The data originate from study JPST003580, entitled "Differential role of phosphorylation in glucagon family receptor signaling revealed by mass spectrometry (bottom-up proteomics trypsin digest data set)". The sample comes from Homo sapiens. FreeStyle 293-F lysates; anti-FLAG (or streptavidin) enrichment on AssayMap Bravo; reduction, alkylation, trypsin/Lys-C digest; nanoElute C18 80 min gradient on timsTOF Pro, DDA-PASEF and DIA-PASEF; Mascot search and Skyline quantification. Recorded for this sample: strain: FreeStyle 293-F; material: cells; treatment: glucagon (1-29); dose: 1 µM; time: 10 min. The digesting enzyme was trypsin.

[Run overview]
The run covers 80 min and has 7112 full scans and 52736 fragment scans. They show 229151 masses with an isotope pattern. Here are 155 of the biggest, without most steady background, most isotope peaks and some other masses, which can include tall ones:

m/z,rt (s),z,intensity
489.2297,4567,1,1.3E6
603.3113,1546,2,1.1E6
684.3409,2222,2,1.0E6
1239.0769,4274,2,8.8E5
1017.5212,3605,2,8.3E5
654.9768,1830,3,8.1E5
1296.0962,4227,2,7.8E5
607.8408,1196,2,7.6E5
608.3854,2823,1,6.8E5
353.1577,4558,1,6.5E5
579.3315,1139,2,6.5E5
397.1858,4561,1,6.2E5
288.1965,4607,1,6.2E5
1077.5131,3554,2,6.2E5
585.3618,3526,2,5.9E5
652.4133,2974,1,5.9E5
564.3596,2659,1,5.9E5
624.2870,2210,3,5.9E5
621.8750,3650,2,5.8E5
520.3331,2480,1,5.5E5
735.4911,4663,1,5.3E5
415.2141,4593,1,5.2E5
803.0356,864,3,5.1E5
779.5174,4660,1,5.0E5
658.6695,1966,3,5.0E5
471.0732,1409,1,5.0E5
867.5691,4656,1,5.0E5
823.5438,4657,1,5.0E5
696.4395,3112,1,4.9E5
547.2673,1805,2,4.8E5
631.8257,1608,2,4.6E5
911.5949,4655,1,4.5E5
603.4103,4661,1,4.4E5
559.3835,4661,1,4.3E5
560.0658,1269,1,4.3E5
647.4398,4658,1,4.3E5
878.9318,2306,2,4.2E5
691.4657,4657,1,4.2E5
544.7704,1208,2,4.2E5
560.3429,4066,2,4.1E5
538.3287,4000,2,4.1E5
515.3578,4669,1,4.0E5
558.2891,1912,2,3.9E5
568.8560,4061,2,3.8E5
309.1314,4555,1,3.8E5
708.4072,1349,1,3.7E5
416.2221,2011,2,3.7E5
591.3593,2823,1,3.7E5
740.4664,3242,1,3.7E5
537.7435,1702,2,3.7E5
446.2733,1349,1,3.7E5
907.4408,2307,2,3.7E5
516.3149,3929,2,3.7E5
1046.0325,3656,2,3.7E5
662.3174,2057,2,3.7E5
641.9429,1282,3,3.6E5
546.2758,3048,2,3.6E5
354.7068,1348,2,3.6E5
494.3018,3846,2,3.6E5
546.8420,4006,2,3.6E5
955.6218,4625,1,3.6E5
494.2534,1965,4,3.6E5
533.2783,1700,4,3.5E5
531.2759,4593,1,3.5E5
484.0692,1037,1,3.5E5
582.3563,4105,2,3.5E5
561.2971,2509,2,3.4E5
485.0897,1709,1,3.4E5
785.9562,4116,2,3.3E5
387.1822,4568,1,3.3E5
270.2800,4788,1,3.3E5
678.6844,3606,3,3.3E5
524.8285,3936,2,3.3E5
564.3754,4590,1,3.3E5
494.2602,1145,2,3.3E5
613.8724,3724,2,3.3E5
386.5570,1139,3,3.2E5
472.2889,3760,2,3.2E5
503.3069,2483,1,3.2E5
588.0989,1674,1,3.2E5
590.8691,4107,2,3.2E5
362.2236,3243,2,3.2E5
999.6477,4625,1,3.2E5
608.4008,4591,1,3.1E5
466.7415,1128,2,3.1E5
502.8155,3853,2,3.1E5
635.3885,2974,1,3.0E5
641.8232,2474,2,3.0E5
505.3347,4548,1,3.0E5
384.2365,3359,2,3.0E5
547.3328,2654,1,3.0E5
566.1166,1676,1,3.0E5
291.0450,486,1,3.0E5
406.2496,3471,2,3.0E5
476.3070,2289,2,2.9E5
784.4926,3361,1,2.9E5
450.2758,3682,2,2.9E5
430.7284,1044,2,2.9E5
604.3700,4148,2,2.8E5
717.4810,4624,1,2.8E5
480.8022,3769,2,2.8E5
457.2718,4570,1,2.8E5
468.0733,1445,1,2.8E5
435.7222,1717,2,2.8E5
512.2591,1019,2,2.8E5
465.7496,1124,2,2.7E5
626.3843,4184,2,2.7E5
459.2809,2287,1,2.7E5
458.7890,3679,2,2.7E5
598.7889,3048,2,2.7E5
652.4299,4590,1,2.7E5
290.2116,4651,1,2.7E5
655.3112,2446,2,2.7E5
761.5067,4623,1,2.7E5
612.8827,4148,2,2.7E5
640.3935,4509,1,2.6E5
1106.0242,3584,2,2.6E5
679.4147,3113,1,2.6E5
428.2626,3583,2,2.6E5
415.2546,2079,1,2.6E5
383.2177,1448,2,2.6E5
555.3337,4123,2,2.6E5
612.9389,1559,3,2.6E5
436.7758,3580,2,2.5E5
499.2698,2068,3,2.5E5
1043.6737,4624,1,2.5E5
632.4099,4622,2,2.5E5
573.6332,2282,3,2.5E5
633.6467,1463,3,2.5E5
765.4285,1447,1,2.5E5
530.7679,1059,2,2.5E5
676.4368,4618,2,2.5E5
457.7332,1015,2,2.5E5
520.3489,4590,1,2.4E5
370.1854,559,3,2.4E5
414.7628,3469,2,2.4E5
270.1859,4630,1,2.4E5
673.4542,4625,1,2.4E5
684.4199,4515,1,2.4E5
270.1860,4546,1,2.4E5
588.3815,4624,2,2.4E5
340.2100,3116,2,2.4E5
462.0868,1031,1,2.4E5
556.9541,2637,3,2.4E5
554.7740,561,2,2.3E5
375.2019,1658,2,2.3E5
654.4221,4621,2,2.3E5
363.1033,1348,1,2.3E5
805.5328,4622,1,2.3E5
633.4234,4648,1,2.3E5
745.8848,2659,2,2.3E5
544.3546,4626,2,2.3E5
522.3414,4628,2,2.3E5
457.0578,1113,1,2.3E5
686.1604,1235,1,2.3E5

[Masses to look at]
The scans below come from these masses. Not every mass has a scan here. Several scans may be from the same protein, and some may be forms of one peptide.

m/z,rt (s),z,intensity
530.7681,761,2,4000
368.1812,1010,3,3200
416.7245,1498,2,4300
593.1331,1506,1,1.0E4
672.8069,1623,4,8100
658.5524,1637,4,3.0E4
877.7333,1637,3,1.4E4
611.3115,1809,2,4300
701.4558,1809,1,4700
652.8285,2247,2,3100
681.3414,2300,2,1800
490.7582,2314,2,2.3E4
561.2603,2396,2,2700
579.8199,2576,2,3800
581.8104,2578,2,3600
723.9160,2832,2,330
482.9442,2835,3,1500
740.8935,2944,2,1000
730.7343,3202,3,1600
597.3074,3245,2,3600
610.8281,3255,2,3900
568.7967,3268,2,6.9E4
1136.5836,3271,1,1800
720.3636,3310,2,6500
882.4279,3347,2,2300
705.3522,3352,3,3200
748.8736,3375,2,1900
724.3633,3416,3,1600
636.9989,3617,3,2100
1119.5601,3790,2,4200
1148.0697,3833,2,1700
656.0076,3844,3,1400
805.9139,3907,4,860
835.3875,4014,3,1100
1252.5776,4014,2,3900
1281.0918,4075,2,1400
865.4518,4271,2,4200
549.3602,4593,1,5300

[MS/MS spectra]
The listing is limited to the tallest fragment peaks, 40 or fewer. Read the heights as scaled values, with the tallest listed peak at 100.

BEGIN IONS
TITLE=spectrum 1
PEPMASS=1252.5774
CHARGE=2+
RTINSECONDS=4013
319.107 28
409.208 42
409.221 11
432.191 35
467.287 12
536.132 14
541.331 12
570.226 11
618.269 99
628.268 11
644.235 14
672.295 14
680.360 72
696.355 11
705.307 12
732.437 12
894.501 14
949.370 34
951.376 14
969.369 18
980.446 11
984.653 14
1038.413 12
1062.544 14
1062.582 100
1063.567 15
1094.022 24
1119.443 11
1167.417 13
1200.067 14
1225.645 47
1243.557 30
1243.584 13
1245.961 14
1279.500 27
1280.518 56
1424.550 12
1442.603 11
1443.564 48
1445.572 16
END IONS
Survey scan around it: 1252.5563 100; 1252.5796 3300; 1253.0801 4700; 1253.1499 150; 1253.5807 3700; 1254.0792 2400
Top candidate: C(+57.02)SAIWSEDGC(+57.02)IYPATIASIDFK
Confidence: highly likely
From: Survival motor neuron protein (SMN1, Q16637)
Annotated peaks: 319.107 = b3, 409.208 = y3, 432.191 = b4, 618.269 = b5, 680.360 = y6, 705.307 = b6, 894.501 = y8, 949.370 = b8, 1062.582 = y10, 1225.645 = y11, 1279.500 = b11, 1424.550 = b12-H2O

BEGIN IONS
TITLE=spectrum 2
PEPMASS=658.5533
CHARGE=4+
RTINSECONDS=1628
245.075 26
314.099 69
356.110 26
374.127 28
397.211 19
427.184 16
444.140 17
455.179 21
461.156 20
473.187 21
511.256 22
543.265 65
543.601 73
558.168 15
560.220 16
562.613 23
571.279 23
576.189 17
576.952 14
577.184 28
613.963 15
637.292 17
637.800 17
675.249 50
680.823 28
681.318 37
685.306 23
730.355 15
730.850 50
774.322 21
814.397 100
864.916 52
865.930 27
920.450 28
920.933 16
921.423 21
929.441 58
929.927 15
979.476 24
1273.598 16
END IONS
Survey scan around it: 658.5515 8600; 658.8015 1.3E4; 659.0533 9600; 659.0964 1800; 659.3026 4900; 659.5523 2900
Top candidate: DSEEDVVETPAVSHDEHTHQEIK
Confidence: highly likely
From: Lipoamide acyltransferase component of branched-chain alpha-keto acid dehydrogenase complex, mitochondrial (DBT, P11182)
Annotated peaks: 245.075 = internal-ED, 314.099 = b3-H2O, 461.156 = b4, 473.187 = internal-EEDV, 511.256 = y8 2+, 543.265 = y14 3+, 543.601 = y14 3+ 13C, 558.168 = b5-H2O, 576.189 = b5, 576.952 = y15 3+, 637.292 = y10 2+, 637.800 = y10 2+ 13C, 675.249 = b6, 680.823 = y11 2+, 730.355 = y12 2+, 774.322 = b7, 814.397 = y14 2+, 864.916 = y15 2+, 920.450 = y16-H2O 2+, 920.933 = y16-NH3 2+, 929.441 = y16 2+, 1273.598 = y10

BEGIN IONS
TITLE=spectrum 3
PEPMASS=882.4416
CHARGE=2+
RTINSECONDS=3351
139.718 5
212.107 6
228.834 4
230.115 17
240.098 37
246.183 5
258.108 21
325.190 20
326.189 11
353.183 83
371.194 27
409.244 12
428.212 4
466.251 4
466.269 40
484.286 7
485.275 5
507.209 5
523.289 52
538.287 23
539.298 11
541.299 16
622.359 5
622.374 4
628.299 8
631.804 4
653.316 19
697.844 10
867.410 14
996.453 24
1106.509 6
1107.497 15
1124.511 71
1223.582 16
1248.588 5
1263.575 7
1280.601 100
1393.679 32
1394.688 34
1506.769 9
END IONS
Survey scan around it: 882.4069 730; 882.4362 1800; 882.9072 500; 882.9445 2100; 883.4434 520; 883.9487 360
Top candidate: E(+57.02)ALLGVQEDVDEYVK
Confidence: less likely
Alternatives: (+57.02)-EALLGVQEDVDEYVK (less likely)
From: Reticulocalbin-2 (RCN2, Q14257), if the peptide is right
Annotated peaks, taking the likeliest candidate: 230.115 = a2, 240.098 = b2-H2O, 246.183 = y2, 258.108 = b2, 353.183 = b3-H2O, 371.194 = b3, 409.244 = y3, 466.269 = b4-H2O, 507.209 = internal-VDEY, 523.289 = b5-H2O, 538.287 = y4, 541.299 = b5, 622.359 = b6-H2O, 631.804 = y11-H2O 2+, 653.316 = y5, 867.410 = y7, 996.453 = y8, 1106.509 = y9-H2O, 1124.511 = y9, 1223.582 = y10, 1263.575 = y11-NH3, 1280.601 = y11, 1393.679 = y12, 1394.688 = y12 13C, 1506.769 = y13

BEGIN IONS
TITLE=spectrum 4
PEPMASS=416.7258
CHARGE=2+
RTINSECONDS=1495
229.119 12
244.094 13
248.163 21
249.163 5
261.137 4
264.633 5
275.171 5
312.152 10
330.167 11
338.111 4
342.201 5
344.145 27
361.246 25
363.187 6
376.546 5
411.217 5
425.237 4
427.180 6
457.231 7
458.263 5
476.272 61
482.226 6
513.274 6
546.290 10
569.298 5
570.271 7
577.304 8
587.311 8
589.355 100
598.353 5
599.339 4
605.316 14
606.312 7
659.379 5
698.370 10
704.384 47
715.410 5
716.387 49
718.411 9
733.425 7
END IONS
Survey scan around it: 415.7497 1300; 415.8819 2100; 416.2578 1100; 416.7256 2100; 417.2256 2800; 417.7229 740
Top candidate: NELDLTK
Confidence: more likely than not
Alternatives: NEILSEK (less likely)
From: Protein FAM184A (FAM184A, Q8NB25), if the peptide is right
Annotated peaks, taking the likeliest candidate: 229.119 = internal-LD, 244.094 = b2, 248.163 = y2, 330.167 = internal-DLT, 342.201 = internal-LDL, 361.246 = y3, 458.263 = y4-H2O, 476.272 = y4, 589.355 = y5, 718.411 = y6

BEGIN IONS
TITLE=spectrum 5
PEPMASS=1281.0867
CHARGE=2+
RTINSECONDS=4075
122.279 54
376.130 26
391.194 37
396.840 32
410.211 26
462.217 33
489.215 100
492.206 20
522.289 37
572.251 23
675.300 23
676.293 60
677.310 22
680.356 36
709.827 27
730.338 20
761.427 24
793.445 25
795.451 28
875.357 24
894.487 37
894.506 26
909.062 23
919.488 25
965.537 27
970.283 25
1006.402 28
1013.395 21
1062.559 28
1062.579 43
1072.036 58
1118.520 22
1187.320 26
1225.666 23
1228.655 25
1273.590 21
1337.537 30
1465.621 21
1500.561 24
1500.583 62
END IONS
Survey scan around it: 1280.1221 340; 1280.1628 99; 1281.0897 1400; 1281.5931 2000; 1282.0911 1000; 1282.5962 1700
Against scan 1, the neutral mass is about 57.02 Da heavier. Recurring here: scan 1's y6, y8, y10 and y11. Shifted by that mass: that scan's b3 to 376.130, b4 to 489.215, b5 to 675.300, b8 to 1006.402.
Top candidate: (+57.02)-C(+57.02)SAIWSEDGC(+57.02)IYPATIASIDFK
Confidence: more likely than not
From: Survival motor neuron protein (SMN1, Q16637), if the peptide is right
Annotated peaks: 376.130 = b3, 391.194 = y3-H2O, 489.215 = b4, 522.289 = y4, 675.300 = b5, 680.356 = y6, 793.445 = y7, 894.487 = y8, 965.537 = y9, 1006.402 = b8, 1062.579 = y10, 1225.666 = y11

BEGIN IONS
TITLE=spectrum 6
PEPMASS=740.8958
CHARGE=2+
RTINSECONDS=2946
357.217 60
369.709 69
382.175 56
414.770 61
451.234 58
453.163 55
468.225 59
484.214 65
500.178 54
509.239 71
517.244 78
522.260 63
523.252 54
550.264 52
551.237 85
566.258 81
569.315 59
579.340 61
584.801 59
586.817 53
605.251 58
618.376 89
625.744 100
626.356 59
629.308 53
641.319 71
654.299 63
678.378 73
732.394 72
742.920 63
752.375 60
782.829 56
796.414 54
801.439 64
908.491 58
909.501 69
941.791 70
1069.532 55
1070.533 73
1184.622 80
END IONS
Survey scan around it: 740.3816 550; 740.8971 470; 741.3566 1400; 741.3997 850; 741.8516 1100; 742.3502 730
Top candidate: (+57.02)-LQLC(+57.02)YQLTTVGK
Confidence: less likely
From: Coatomer subunit alpha (COPA, P53621), if the peptide is right
Annotated peaks: 618.376 = y6, 732.394 = prec-NH3 2+, 909.501 = y8, 1069.532 = y9, 1070.533 = y9 13C

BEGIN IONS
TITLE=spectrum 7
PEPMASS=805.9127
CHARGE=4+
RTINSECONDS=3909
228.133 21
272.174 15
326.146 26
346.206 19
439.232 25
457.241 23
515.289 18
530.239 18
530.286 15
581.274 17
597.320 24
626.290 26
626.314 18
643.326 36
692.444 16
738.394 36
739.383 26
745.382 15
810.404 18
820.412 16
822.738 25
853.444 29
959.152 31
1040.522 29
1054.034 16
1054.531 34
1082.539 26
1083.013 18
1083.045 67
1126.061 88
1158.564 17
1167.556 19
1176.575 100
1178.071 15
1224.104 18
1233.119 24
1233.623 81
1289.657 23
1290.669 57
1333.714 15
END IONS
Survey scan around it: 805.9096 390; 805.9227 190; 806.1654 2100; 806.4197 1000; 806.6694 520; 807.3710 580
Top candidate: INTQWLLTSGTTEANAWKSTLVGHDTFTK
Confidence: highly likely
From: Streptavidin (P22629, Streptomyces avidinii), a common contaminant
Annotated peaks: 228.133 = b2, 439.232 = b4-H2O, 457.241 = b4, 530.239 = internal-NTQW, 626.290 = b5-NH3, 643.326 = b5, 738.394 = b6-H2O, 739.383 = b6-NH3, 1040.522 = b9-NH3, 1054.034 = y19 2+, 1054.531 = y19 2+ 13C, 1082.539 = y20 2+, 1126.061 = y21 2+, 1167.556 = y22-H2O 2+, 1176.575 = y22 2+, 1224.104 = y23-H2O 2+, 1233.119 = y23 2+, 1289.657 = y24 2+, 1333.714 = y12

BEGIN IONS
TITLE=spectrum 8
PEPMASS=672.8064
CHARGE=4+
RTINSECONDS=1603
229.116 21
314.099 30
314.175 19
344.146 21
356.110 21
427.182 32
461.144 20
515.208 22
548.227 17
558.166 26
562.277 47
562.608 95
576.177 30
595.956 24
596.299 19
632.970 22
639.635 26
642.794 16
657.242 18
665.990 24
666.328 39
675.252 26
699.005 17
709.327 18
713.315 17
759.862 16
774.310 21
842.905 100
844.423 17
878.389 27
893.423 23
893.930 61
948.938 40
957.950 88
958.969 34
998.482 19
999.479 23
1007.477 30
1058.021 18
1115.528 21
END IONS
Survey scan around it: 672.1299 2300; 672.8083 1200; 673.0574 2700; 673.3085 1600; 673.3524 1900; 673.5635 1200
Top candidate: DSEEDVVETPAVSHDEHTH(+57.02)QEIK
Confidence: less likely
Alternatives: DSEEDVVETPAVSHDEH(+57.02)THQEIK (less likely); DSEEDVVETPAVSH(+57.02)DEHTHQEIK (less likely)
From: Lipoamide acyltransferase component of branched-chain alpha-keto acid dehydrogenase complex, mitochondrial (DBT, P11182), if the peptide is right
Annotated peaks, taking the likeliest candidate: 229.116 = internal-VE, 314.099 = b3-H2O, 344.146 = internal-EDV, 461.144 = b4, 558.166 = b5-H2O, 562.277 = y14 3+, 576.177 = b5, 595.956 = y15 3+, 657.242 = b6-H2O, 675.252 = b6, 709.327 = y11 2+, 774.310 = b7, 842.905 = y14 2+, 893.423 = y15 2+, 948.938 = y16-H2O 2+, 957.950 = y16 2+, 998.482 = y17-H2O 2+, 1007.477 = y17 2+

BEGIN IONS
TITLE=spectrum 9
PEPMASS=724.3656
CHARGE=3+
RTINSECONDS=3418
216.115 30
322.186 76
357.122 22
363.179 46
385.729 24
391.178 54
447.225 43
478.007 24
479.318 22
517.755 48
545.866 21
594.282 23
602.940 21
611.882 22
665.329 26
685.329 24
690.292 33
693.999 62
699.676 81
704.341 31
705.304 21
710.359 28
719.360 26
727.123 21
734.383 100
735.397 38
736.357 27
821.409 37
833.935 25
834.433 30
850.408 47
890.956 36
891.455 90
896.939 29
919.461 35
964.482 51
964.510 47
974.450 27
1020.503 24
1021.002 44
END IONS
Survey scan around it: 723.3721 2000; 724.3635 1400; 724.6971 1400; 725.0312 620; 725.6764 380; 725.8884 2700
Top candidate: (+57.02)-WFNGQPIHAELSPVTDFR
Confidence: about even
From: Splicing factor U2AF 35 kDa subunit (U2AF1, Q01081), if the peptide is right
Annotated peaks: 216.115 = a1, 322.186 = y2, 363.179 = a2, 391.178 = b2, 690.292 = b5, 719.360 = b12 2+, 734.383 = y6, 821.409 = y7, 833.935 = y15 2+, 834.433 = y15 2+ 13C, 890.956 = y16 2+, 964.482 = y17 2+

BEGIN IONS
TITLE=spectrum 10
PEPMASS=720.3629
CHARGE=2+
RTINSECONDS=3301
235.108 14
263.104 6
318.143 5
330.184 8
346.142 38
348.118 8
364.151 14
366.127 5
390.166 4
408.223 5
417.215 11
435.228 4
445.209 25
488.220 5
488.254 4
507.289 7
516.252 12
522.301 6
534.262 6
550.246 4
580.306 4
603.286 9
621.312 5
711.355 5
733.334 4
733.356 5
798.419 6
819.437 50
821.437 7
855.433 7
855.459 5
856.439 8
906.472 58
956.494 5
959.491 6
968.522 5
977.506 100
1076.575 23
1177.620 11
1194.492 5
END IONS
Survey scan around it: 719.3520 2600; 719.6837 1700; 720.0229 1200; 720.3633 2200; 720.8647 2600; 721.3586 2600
Top candidate: DFTVASPAEFVTR
Confidence: almost certain
From: Acetyl-CoA carboxylase 1 (ACACA, Q13085) (or a close relative)
Annotated peaks: 235.108 = a2, 263.104 = b2, 346.142 = b3-H2O, 364.151 = b3, 445.209 = b4-H2O, 516.252 = b5-H2O, 522.301 = y4, 534.262 = b5, 580.306 = y11-H2O 2+, 603.286 = b6-H2O, 711.355 = prec-H2O 2+, 819.437 = y7, 906.472 = y8, 959.491 = y9-H2O, 977.506 = y9, 1076.575 = y10, 1177.620 = y11

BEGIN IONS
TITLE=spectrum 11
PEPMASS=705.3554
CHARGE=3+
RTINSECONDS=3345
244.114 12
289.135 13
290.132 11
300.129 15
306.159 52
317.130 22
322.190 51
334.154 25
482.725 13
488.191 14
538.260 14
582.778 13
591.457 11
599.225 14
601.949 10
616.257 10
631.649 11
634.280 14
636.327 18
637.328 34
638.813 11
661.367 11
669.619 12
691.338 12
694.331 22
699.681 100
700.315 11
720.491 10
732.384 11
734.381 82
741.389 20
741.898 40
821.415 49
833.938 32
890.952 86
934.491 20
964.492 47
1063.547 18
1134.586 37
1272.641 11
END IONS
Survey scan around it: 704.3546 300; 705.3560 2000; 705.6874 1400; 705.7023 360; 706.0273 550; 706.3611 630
Top candidate: WFNGQPIHAELSPVTDFR
Confidence: almost certain
From: Splicing factor U2AF 35 kDa subunit (U2AF1, Q01081)
Annotated peaks: 300.129 = internal-NGQ, 306.159 = a2, 322.190 = y2, 334.154 = b2, 488.191 = b4-NH3, 538.260 = y4, 616.257 = b5-NH3, 636.327 = y11 2+, 637.328 = y5, 638.813 = b11-NH3 2+, 661.367 = internal-PIHAEL, 699.681 = prec-NH3 3+, 732.384 = y13-H2O 2+, 734.381 = y6, 741.389 = y13 2+, 821.415 = y7, 833.938 = y15 2+, 890.952 = y16 2+, 934.491 = y8, 964.492 = y17 2+, 1063.547 = y9, 1134.586 = y10

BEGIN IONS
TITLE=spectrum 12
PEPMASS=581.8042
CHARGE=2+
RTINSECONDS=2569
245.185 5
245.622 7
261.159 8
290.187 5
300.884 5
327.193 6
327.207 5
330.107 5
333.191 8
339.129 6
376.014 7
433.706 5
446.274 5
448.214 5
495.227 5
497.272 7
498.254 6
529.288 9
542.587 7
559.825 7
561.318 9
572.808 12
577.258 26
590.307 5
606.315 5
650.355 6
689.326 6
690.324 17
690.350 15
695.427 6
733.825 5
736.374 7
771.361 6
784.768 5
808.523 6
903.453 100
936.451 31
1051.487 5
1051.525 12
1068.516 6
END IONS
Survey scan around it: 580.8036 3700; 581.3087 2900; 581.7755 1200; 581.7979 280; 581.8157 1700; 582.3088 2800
Top candidate: unassigned

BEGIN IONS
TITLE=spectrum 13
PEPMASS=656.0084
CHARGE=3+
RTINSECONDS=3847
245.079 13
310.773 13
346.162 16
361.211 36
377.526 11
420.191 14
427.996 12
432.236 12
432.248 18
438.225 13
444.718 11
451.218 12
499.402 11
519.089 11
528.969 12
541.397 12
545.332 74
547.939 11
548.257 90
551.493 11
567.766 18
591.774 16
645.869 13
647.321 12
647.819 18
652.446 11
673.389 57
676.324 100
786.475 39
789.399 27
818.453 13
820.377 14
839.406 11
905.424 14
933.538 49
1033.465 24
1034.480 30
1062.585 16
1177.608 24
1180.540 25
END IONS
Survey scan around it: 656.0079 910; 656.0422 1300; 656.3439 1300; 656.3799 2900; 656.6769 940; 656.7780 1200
Top candidate: (+57.02)-HPAGQQLDEFLQLAVDK
Confidence: about even
Alternatives: H(+57.02)PAGQQLDEFLQLAVDK (less likely)
From: MMS19 nucleotide excision repair protein homolog (MMS19, Q96T76), if the peptide is right
Annotated peaks, taking the likeliest candidate: 245.079 = internal-DE, 361.211 = y3, 420.191 = b4, 432.248 = y4, 545.332 = y5, 548.257 = b5, 647.321 = b11 2+, 647.819 = b11 2+ 13C, 673.389 = y6, 676.324 = b6, 786.475 = y7, 789.399 = b7, 933.538 = y8, 1033.465 = b9, 1062.585 = y9, 1177.608 = y10, 1180.540 = b10

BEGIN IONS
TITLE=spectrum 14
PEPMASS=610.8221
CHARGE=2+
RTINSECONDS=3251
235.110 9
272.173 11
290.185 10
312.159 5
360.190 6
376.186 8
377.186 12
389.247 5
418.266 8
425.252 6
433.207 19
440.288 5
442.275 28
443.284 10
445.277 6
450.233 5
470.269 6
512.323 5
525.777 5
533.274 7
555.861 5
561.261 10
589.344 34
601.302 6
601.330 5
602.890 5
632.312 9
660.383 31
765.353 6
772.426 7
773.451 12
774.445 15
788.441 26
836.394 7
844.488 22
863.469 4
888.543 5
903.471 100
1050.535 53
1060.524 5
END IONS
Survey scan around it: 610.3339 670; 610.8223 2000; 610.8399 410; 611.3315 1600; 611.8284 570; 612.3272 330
Top candidate: (+57.02)-LFDQAFGLPR
Confidence: highly likely
From: Heat shock protein beta-1 (HSPB1, P04792)
Annotated peaks: 272.173 = y2, 290.185 = a2, 425.252 = y4-NH3, 433.207 = b3, 442.275 = y4, 525.777 = y9 2+, 533.274 = a4, 561.261 = b4, 589.344 = y5, 632.312 = b5, 660.383 = y6, 788.441 = y7, 836.394 = b7, 903.471 = y8, 1050.535 = y9

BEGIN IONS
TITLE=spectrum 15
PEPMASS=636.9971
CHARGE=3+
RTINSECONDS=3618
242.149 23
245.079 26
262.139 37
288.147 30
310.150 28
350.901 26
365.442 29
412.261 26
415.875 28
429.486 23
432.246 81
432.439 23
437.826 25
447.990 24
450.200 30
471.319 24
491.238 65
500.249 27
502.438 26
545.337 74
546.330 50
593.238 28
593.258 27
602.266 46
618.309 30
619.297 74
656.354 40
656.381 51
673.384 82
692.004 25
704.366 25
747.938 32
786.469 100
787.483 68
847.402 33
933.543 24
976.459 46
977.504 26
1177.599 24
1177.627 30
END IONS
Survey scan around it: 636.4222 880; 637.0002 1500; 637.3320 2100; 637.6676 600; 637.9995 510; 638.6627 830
Top candidate: HPAGQQLDEFLQLAVDK
Confidence: almost certain
From: MMS19 nucleotide excision repair protein homolog (MMS19, Q96T76)
Annotated peaks: 242.149 = internal-QL, 245.079 = internal-DE, 262.139 = y2, 288.147 = b3-H2O, 310.150 = b6 2+, 432.246 = y4, 491.238 = b5, 545.337 = y5, 602.266 = b6-NH3, 619.297 = b6, 656.354 = y6-NH3, 673.384 = y6, 786.469 = y7, 847.402 = b8, 933.543 = y8, 976.459 = b9, 1177.599 = y10

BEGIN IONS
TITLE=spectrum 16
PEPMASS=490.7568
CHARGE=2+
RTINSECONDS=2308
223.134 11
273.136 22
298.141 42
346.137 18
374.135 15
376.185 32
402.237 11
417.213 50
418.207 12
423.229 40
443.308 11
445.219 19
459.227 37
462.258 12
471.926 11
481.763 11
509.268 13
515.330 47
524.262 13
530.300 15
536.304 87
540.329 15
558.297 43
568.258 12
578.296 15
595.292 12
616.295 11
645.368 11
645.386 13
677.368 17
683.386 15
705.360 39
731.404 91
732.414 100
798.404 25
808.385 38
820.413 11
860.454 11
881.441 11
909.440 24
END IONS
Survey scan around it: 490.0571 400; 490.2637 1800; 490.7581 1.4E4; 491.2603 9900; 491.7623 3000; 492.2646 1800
Top candidate: VTSRNFEK
Confidence: more likely than not
From: Pumilio homolog 3 (PUM3, Q15397), if the peptide is right
Annotated peaks: 423.229 = y3, 481.763 = prec-H2O 2+, 558.297 = b5, 677.368 = a6, 705.360 = b6, 881.441 = y7

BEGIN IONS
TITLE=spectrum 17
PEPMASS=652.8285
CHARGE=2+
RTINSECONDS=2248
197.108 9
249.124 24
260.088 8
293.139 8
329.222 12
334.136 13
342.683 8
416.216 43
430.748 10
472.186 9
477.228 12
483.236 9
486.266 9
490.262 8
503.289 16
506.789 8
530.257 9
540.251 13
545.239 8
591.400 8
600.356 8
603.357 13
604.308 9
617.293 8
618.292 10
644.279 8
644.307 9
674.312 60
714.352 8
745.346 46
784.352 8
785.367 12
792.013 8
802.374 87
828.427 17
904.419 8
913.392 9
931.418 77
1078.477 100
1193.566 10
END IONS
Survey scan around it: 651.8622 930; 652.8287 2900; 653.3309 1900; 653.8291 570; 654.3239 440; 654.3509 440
Top candidate: LLFEGAGSNPGDK
Confidence: almost certain
From: V-type proton ATPase subunit d 1 (ATP6V0D1, P61421)
Annotated peaks: 416.216 = y4, 503.289 = b4, 530.257 = y5, 617.293 = y6, 644.307 = prec-NH3 2+, 674.312 = y7, 745.346 = y8, 784.352 = y9-H2O, 802.374 = y9, 913.392 = y10-H2O, 931.418 = y10, 1078.477 = y11

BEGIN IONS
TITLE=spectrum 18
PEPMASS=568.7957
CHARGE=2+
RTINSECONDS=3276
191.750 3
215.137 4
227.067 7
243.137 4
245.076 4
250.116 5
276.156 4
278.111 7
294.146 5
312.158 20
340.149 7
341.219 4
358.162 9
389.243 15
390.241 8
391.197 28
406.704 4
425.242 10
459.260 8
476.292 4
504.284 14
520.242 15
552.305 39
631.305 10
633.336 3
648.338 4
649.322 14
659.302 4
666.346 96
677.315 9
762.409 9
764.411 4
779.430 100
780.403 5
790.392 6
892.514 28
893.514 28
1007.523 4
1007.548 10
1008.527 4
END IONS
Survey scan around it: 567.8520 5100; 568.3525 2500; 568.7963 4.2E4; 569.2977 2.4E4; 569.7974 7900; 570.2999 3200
Top candidate: EDILNYLEK
Confidence: almost certain
From: Lipoamide acyltransferase component of branched-chain alpha-keto acid dehydrogenase complex, mitochondrial (DBT, P11182)
Annotated peaks: 227.067 = b2-H2O, 243.137 = internal-LE, 245.076 = b2, 276.156 = y2, 340.149 = b3-H2O, 341.219 = internal-ILN, 358.162 = b3, 389.243 = y3, 391.197 = internal-LNY, 504.284 = internal-ILNY, 520.242 = internal-NYLE, 552.305 = y4, 648.338 = y5-H2O, 649.322 = y5-NH3, 666.346 = y5, 762.409 = y6-NH3, 779.430 = y6, 892.514 = y7, 893.514 = y7 13C, 1007.548 = y8

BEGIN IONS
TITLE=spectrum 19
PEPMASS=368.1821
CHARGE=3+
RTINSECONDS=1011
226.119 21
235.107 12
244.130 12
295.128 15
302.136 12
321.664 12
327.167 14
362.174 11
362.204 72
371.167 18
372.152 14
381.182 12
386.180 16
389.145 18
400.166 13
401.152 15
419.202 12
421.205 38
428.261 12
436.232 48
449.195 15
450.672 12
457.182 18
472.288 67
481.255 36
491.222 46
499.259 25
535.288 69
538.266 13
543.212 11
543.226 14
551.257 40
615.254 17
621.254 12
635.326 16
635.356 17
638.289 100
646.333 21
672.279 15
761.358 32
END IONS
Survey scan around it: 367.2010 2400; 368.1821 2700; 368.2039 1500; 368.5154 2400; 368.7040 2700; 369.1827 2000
Top candidate: (+57.02)-LGNDFHTNK
Confidence: more likely than not
From: Small ribosomal subunit protein eS17 (RPS17, P08708), if the peptide is right
Annotated peaks: 244.130 = y2-NH3, 362.174 = prec-H2O 3+, 362.204 = y3, 371.167 = b6 2+, 381.182 = y6 2+, 386.180 = internal-FHT, 481.255 = y4-H2O, 499.259 = y4, 646.333 = y5, 761.358 = y6

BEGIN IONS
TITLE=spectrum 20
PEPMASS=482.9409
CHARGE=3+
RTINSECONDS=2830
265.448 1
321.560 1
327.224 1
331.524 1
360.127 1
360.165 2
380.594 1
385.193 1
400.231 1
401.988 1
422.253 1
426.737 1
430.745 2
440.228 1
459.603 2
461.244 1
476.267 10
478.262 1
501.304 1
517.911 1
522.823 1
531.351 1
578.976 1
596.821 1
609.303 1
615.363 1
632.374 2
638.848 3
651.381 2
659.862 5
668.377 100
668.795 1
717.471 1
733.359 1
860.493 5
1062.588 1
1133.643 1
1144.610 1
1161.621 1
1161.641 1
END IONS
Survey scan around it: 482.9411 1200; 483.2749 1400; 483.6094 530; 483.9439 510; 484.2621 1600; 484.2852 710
Top candidate: KNYPTLANIERK
Confidence: highly likely
From: FMR1-interacting protein NUFIP1 (NUFIP1, Q9UHK0)
Annotated peaks: 422.253 = y7 2+, 659.862 = y11 2+, 1144.610 = b10

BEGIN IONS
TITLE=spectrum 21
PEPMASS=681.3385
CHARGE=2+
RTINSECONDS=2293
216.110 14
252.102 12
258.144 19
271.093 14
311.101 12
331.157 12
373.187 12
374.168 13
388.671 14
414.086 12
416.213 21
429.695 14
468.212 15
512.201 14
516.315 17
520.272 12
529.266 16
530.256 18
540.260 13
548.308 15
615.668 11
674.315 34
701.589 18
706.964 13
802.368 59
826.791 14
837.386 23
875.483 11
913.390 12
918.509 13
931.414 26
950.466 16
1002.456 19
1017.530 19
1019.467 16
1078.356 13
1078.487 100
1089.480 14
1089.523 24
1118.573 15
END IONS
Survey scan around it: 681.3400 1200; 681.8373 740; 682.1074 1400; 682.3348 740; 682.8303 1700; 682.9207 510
Against scan 17, this peptide measures about 57.02 Da heavier. The peaks in common include that scan's y4, y5, y7, y9, y10 and y11.
Top candidate: (+57.02)-LLFEGAGSNPGDK
Confidence: more likely than not
From: V-type proton ATPase subunit d 1 (ATP6V0D1, P61421), if the peptide is right
Annotated peaks: 416.213 = y4, 530.256 = y5, 674.315 = y7, 802.368 = y9, 913.390 = y10-H2O, 931.414 = y10, 1078.487 = y11

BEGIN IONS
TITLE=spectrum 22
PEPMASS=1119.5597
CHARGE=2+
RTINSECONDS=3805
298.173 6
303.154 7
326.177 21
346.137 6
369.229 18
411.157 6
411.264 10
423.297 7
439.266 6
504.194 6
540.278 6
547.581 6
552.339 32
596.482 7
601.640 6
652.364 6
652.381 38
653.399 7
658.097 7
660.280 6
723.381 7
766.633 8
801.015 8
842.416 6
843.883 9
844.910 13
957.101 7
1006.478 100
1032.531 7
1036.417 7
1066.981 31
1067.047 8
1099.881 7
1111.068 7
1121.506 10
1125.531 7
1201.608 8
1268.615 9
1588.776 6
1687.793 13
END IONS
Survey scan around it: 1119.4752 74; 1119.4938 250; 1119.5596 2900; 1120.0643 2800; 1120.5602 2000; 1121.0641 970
Top candidate: LLPVEPC(+57.02)DLTEGFDPSVPPR
Confidence: highly likely
From: Gem-associated protein 2 (GEMIN2, O14893)
Annotated peaks: 369.229 = y3, 423.297 = b4, 552.339 = b5, 652.381 = y6, 843.883 = y15 2+, 1006.478 = y18 2+, 1111.068 = prec-NH3 2+, 1201.608 = y11

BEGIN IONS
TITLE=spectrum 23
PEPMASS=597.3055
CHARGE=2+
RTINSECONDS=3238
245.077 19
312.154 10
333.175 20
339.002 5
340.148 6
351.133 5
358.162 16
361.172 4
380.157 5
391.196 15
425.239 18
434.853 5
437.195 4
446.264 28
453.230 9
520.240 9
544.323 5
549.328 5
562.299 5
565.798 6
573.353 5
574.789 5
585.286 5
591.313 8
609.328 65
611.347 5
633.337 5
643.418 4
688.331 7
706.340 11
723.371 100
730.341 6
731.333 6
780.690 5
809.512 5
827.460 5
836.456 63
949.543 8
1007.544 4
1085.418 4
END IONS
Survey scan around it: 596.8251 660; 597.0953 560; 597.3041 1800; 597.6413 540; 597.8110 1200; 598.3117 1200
Relative to scan 18, this peptide measures about 57.02 Da heavier. Shared peaks include that scan's b2 and b3. Shifted by that mass: that scan's y2 to 333.175, y3 to 446.264, y4 to 609.328, y5 to 723.371, y6 to 836.456.
Top candidate: EDILNYLE(+57.02)K
Confidence: more likely than not
From: Lipoamide acyltransferase component of branched-chain alpha-keto acid dehydrogenase complex, mitochondrial (DBT, P11182), if the peptide is right
Annotated peaks: 245.077 = b2, 333.175 = y2, 340.148 = b3-H2O, 358.162 = b3, 446.264 = y3, 453.230 = b4-H2O, 585.286 = b5, 591.313 = y4-H2O, 609.328 = y4, 706.340 = y5-NH3, 723.371 = y5, 730.341 = b6-H2O, 731.333 = b6-NH3, 836.456 = y6, 949.543 = y7

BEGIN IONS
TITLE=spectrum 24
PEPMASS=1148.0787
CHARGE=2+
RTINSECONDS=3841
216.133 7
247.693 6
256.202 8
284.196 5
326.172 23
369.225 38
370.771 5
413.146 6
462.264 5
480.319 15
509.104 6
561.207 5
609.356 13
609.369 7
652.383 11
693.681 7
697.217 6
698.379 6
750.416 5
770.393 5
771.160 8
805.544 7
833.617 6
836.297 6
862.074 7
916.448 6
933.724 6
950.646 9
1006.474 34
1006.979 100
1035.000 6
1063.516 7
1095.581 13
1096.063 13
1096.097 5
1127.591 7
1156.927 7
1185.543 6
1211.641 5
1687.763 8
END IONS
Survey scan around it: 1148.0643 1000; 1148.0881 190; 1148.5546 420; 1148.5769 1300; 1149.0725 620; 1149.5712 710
Top candidate: (+57.02)-LLPVEPC(+57.02)DLTEGFDPSVPPR
Confidence: about even
From: Gem-associated protein 2 (GEMIN2, O14893), if the peptide is right
Annotated peaks: 256.202 = a2, 284.196 = b2, 326.172 = internal-PVE, 369.225 = y3, 480.319 = b4, 609.356 = b5, 652.383 = y6, 1006.474 = y18 2+

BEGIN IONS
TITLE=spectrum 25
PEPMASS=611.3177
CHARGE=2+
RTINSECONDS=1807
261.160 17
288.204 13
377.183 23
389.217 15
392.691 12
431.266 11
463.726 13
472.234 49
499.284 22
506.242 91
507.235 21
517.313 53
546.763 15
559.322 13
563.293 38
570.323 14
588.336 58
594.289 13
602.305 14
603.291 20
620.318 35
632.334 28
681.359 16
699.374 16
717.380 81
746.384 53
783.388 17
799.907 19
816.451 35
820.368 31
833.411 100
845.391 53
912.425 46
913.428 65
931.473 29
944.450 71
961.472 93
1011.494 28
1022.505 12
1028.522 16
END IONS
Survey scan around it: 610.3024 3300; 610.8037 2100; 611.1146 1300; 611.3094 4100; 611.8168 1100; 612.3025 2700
Top candidate: LFQSNDQTLR
Confidence: almost certain
From: Coatomer subunit gamma-2 (COPG2, Q9UBF2)
Annotated peaks: 261.160 = b2, 288.204 = y2, 389.217 = b3, 472.234 = y8-H2O 2+, 517.313 = y4, 602.305 = prec-H2O 2+, 632.334 = y5, 746.384 = y6, 833.411 = y7, 944.450 = y8-NH3, 961.472 = y8

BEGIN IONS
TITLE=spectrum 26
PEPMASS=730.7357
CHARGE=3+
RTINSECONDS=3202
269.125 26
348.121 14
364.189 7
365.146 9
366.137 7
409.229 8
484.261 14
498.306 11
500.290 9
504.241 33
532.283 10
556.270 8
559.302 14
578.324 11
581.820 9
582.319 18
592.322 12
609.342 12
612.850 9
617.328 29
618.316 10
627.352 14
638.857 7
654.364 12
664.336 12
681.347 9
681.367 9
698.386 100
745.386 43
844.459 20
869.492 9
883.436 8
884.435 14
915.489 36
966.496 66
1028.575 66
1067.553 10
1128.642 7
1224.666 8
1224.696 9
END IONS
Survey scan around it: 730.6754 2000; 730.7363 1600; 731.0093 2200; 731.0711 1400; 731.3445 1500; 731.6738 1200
Top candidate: (+57.02)-LGGLTQAPGNPVLAVQINQDK
Confidence: less likely
From: Splicing factor U2AF 65 kDa subunit (U2AF2, P26368), if the peptide is right
Annotated peaks: 269.125 = internal-PGN, 364.189 = y6-H2O 2+, 504.241 = y4, 609.342 = b6-H2O, 612.850 = y11 2+, 617.328 = y5, 627.352 = b6, 681.347 = b7-NH3, 698.386 = b7, 745.386 = y6, 844.459 = y7, 915.489 = y8, 966.496 = b10, 1028.575 = y9, 1224.696 = y11

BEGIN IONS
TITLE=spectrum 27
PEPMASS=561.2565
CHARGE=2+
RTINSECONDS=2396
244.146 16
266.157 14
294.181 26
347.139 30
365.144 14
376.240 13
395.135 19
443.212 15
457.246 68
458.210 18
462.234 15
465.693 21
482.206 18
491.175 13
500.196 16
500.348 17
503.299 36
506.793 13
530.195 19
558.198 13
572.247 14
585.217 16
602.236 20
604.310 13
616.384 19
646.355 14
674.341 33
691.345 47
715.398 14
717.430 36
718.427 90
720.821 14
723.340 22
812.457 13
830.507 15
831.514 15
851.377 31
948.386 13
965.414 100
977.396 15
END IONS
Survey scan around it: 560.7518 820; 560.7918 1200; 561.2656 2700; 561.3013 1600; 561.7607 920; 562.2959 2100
Top candidate: (+57.02)-VNC(+57.02)SFYFK
Confidence: highly likely
From: Splicing factor U2AF 35 kDa subunit (U2AF1, Q01081) (or a close relative)
Annotated peaks: 294.181 = y2, 395.135 = internal-C(+57.02)SF, 457.246 = y3, 458.210 = internal-FYF, 500.196 = b4-H2O, 558.198 = internal-C(+57.02)SFY, 604.310 = y4, 691.345 = y5, 851.377 = y6, 948.386 = y7-NH3, 965.414 = y7

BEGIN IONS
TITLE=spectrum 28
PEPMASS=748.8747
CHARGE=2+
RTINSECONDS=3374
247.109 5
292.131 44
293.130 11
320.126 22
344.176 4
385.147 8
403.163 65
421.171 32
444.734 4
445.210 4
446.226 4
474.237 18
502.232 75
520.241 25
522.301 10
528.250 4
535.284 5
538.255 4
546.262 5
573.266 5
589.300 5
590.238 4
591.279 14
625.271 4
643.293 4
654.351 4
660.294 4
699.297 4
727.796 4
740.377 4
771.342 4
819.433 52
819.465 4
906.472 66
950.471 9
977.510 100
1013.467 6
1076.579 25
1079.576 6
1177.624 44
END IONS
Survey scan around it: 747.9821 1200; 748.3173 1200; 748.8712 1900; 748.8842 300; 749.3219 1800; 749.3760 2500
Top candidate: (+57.02)-DFTVASPAEFVTR
Confidence: about even
Alternatives: D(+57.02)FTVASPAEFVTR (less likely)
From: Acetyl-CoA carboxylase 1 (ACACA, Q13085) (or a close relative), if the peptide is right
Annotated peaks, taking the likeliest candidate: 292.131 = a2, 320.126 = b2, 403.163 = b3-H2O, 421.171 = b3, 444.734 = y8-H2O 2+, 445.210 = internal-PAEF, 502.232 = b4-H2O, 520.241 = b4, 522.301 = y4, 573.266 = b5-H2O, 591.279 = b5, 660.294 = b6-H2O, 819.433 = y7, 906.472 = y8, 977.510 = y9, 1076.579 = y10, 1177.624 = y11

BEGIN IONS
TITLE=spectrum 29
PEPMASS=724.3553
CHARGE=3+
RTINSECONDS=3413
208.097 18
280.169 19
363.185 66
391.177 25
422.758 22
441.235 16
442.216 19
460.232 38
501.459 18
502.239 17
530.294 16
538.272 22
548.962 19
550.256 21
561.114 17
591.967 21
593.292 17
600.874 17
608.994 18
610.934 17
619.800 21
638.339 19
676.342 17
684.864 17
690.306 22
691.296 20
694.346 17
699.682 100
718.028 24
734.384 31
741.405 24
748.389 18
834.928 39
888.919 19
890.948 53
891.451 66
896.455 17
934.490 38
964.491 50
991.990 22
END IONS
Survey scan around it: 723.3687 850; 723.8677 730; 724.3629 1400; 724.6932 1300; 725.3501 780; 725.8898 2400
Top candidate: (+57.02)-WFNGQPIHAELSPVTDFR
Confidence: about even
From: Splicing factor U2AF 35 kDa subunit (U2AF1, Q01081), if the peptide is right
Annotated peaks: 363.185 = a2, 391.177 = b2, 538.272 = y4, 690.306 = b5, 734.384 = y6, 741.405 = y13 2+, 890.948 = y16 2+, 891.451 = y16 2+ 13C, 934.490 = y8, 964.491 = y17 2+

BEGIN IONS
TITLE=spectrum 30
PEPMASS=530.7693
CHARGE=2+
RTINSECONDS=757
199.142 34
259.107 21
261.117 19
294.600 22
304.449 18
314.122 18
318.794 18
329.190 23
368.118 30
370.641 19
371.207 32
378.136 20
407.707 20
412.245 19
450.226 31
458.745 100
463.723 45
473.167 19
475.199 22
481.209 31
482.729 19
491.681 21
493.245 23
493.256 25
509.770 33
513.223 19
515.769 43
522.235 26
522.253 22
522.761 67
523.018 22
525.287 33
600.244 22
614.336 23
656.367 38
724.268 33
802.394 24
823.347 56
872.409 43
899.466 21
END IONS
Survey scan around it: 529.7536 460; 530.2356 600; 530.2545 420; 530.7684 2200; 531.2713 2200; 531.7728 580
Top candidate: (+57.02)-SPYGGGRPGR
Confidence: about even
From: Small ribosomal subunit protein uS4 (RPS9, P46781), if the peptide is right
Annotated peaks: 329.190 = y3, 450.226 = y9-NH3 2+, 458.745 = y9 2+, 522.253 = prec-NH3 2+, 525.287 = y5-NH3, 656.367 = y7, 802.394 = y8-NH3, 899.466 = y9-NH3

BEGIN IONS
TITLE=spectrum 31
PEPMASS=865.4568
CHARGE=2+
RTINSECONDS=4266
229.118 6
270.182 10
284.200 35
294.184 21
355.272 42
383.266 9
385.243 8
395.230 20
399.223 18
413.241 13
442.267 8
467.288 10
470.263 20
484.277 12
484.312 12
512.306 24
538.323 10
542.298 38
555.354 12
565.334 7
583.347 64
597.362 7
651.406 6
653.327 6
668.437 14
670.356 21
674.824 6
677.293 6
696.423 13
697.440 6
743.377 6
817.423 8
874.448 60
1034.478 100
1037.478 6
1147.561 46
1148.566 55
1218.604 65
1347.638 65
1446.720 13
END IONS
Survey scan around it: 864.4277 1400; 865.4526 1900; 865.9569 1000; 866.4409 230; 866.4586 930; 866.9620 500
Top candidate: IGLVEALC(+57.02)GFQFTFK
Confidence: almost certain
From: DnaJ homolog subfamily A member 2 (DNAJA2, O60884)
Annotated peaks: 229.118 = internal-VE, 270.182 = internal-GLV, 284.200 = b3, 294.184 = y2, 355.272 = a4, 383.266 = b4, 395.230 = y3, 399.223 = internal-GLVE, 413.241 = internal-LVEA, 484.312 = a5, 512.306 = b5, 542.298 = y4, 555.354 = a6, 565.334 = b6-H2O, 583.347 = b6, 653.327 = y5-NH3, 668.437 = a7, 670.356 = y5, 696.423 = b7, 817.423 = y6, 874.448 = y7, 1034.478 = y8, 1147.561 = y9, 1148.566 = y9 13C, 1218.604 = y10, 1347.638 = y11, 1446.720 = y12

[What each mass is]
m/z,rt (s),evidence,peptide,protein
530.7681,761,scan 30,(+57.02)-SPYGGGRPGR (only a guess),"RPS9, if the peptide is right"
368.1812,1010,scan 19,(+57.02)-LGNDFHTNK (uncertain),"RPS17, if the peptide is right"
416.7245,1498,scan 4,NELDLTK (uncertain),"FAM184A, if the peptide is right"
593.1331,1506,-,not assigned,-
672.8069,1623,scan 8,DSEEDVVETPAVSHDEHTH(+57.02)QEIK (only a guess),"DBT, if the peptide is right"
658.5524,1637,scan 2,DSEEDVVETPAVSHDEHTHQEIK,DBT
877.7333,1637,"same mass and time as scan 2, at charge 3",DSEEDVVETPAVSHDEHTHQEIK,DBT
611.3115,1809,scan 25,LFQSNDQTLR,COPG2
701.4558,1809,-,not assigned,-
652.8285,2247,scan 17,LLFEGAGSNPGDK,ATP6V0D1
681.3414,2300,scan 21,(+57.02)-LLFEGAGSNPGDK (uncertain),"ATP6V0D1, if the peptide is right"
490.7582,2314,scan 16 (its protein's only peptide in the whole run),VTSRNFEK (uncertain),"PUM3, if the peptide is right (rests on one peptide)"
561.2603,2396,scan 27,(+57.02)-VNC(+57.02)SFYFK,U2AF1 (or a close relative)
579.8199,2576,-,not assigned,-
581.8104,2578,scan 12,not assigned,-
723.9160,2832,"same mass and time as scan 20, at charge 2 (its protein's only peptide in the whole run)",KNYPTLANIERK,NUFIP1 (rests on one peptide)
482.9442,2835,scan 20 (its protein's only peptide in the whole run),KNYPTLANIERK,NUFIP1 (rests on one peptide)
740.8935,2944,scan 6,(+57.02)-LQLC(+57.02)YQLTTVGK (only a guess),"COPA, if the peptide is right"
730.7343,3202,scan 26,(+57.02)-LGGLTQAPGNPVLAVQINQDK (only a guess),"U2AF2, if the peptide is right"
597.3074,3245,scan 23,EDILNYLE(+57.02)K (uncertain),"DBT, if the peptide is right"
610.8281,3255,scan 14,(+57.02)-LFDQAFGLPR,HSPB1
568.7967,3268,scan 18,EDILNYLEK,DBT
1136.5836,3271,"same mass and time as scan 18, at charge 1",EDILNYLEK,DBT
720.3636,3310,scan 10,DFTVASPAEFVTR,ACACA (or a close relative)
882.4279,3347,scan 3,E(+57.02)ALLGVQEDVDEYVK (only a guess),"RCN2, if the peptide is right"
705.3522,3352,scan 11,WFNGQPIHAELSPVTDFR,U2AF1
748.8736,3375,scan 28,(+57.02)-DFTVASPAEFVTR (only a guess),"ACACA (or a close relative), if the peptide is right"
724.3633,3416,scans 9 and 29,(+57.02)-WFNGQPIHAELSPVTDFR (only a guess),"U2AF1, if the peptide is right"
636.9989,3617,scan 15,HPAGQQLDEFLQLAVDK,MMS19
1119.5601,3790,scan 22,LLPVEPC(+57.02)DLTEGFDPSVPPR,GEMIN2
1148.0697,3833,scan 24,(+57.02)-LLPVEPC(+57.02)DLTEGFDPSVPPR (only a guess),"GEMIN2, if the peptide is right"
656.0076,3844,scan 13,(+57.02)-HPAGQQLDEFLQLAVDK (only a guess),"MMS19, if the peptide is right"
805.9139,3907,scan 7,INTQWLLTSGTTEANAWKSTLVGHDTFTK,"Streptavidin (P22629) of Streptomyces avidinii, a contaminant"
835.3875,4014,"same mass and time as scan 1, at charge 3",C(+57.02)SAIWSEDGC(+57.02)IYPATIASIDFK,SMN1
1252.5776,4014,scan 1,C(+57.02)SAIWSEDGC(+57.02)IYPATIASIDFK,SMN1
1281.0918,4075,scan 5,(+57.02)-C(+57.02)SAIWSEDGC(+57.02)IYPATIASIDFK (uncertain),"SMN1, if the peptide is right"
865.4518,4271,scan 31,IGLVEALC(+57.02)GFQFTFK,DNAJA2
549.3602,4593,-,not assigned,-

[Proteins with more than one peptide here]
- Scans 2 and 18: 2 peptides of Lipoamide acyltransferase component of branched-chain alpha-keto acid dehydrogenase complex, mitochondrial (DBT, P11182). These scans cover residues 145-167 and 203-211 of its 482 residues. Scans 8 and 23 may belong here too.
- Scans 11 and 27: 2 peptides of Splicing factor U2AF 35 kDa subunit (U2AF1, Q01081). These scans cover residues 16-23 and 134-151 of its 240 residues. 1 of the peptides could also come from a close relative. Scans 9 and 29 may belong here too.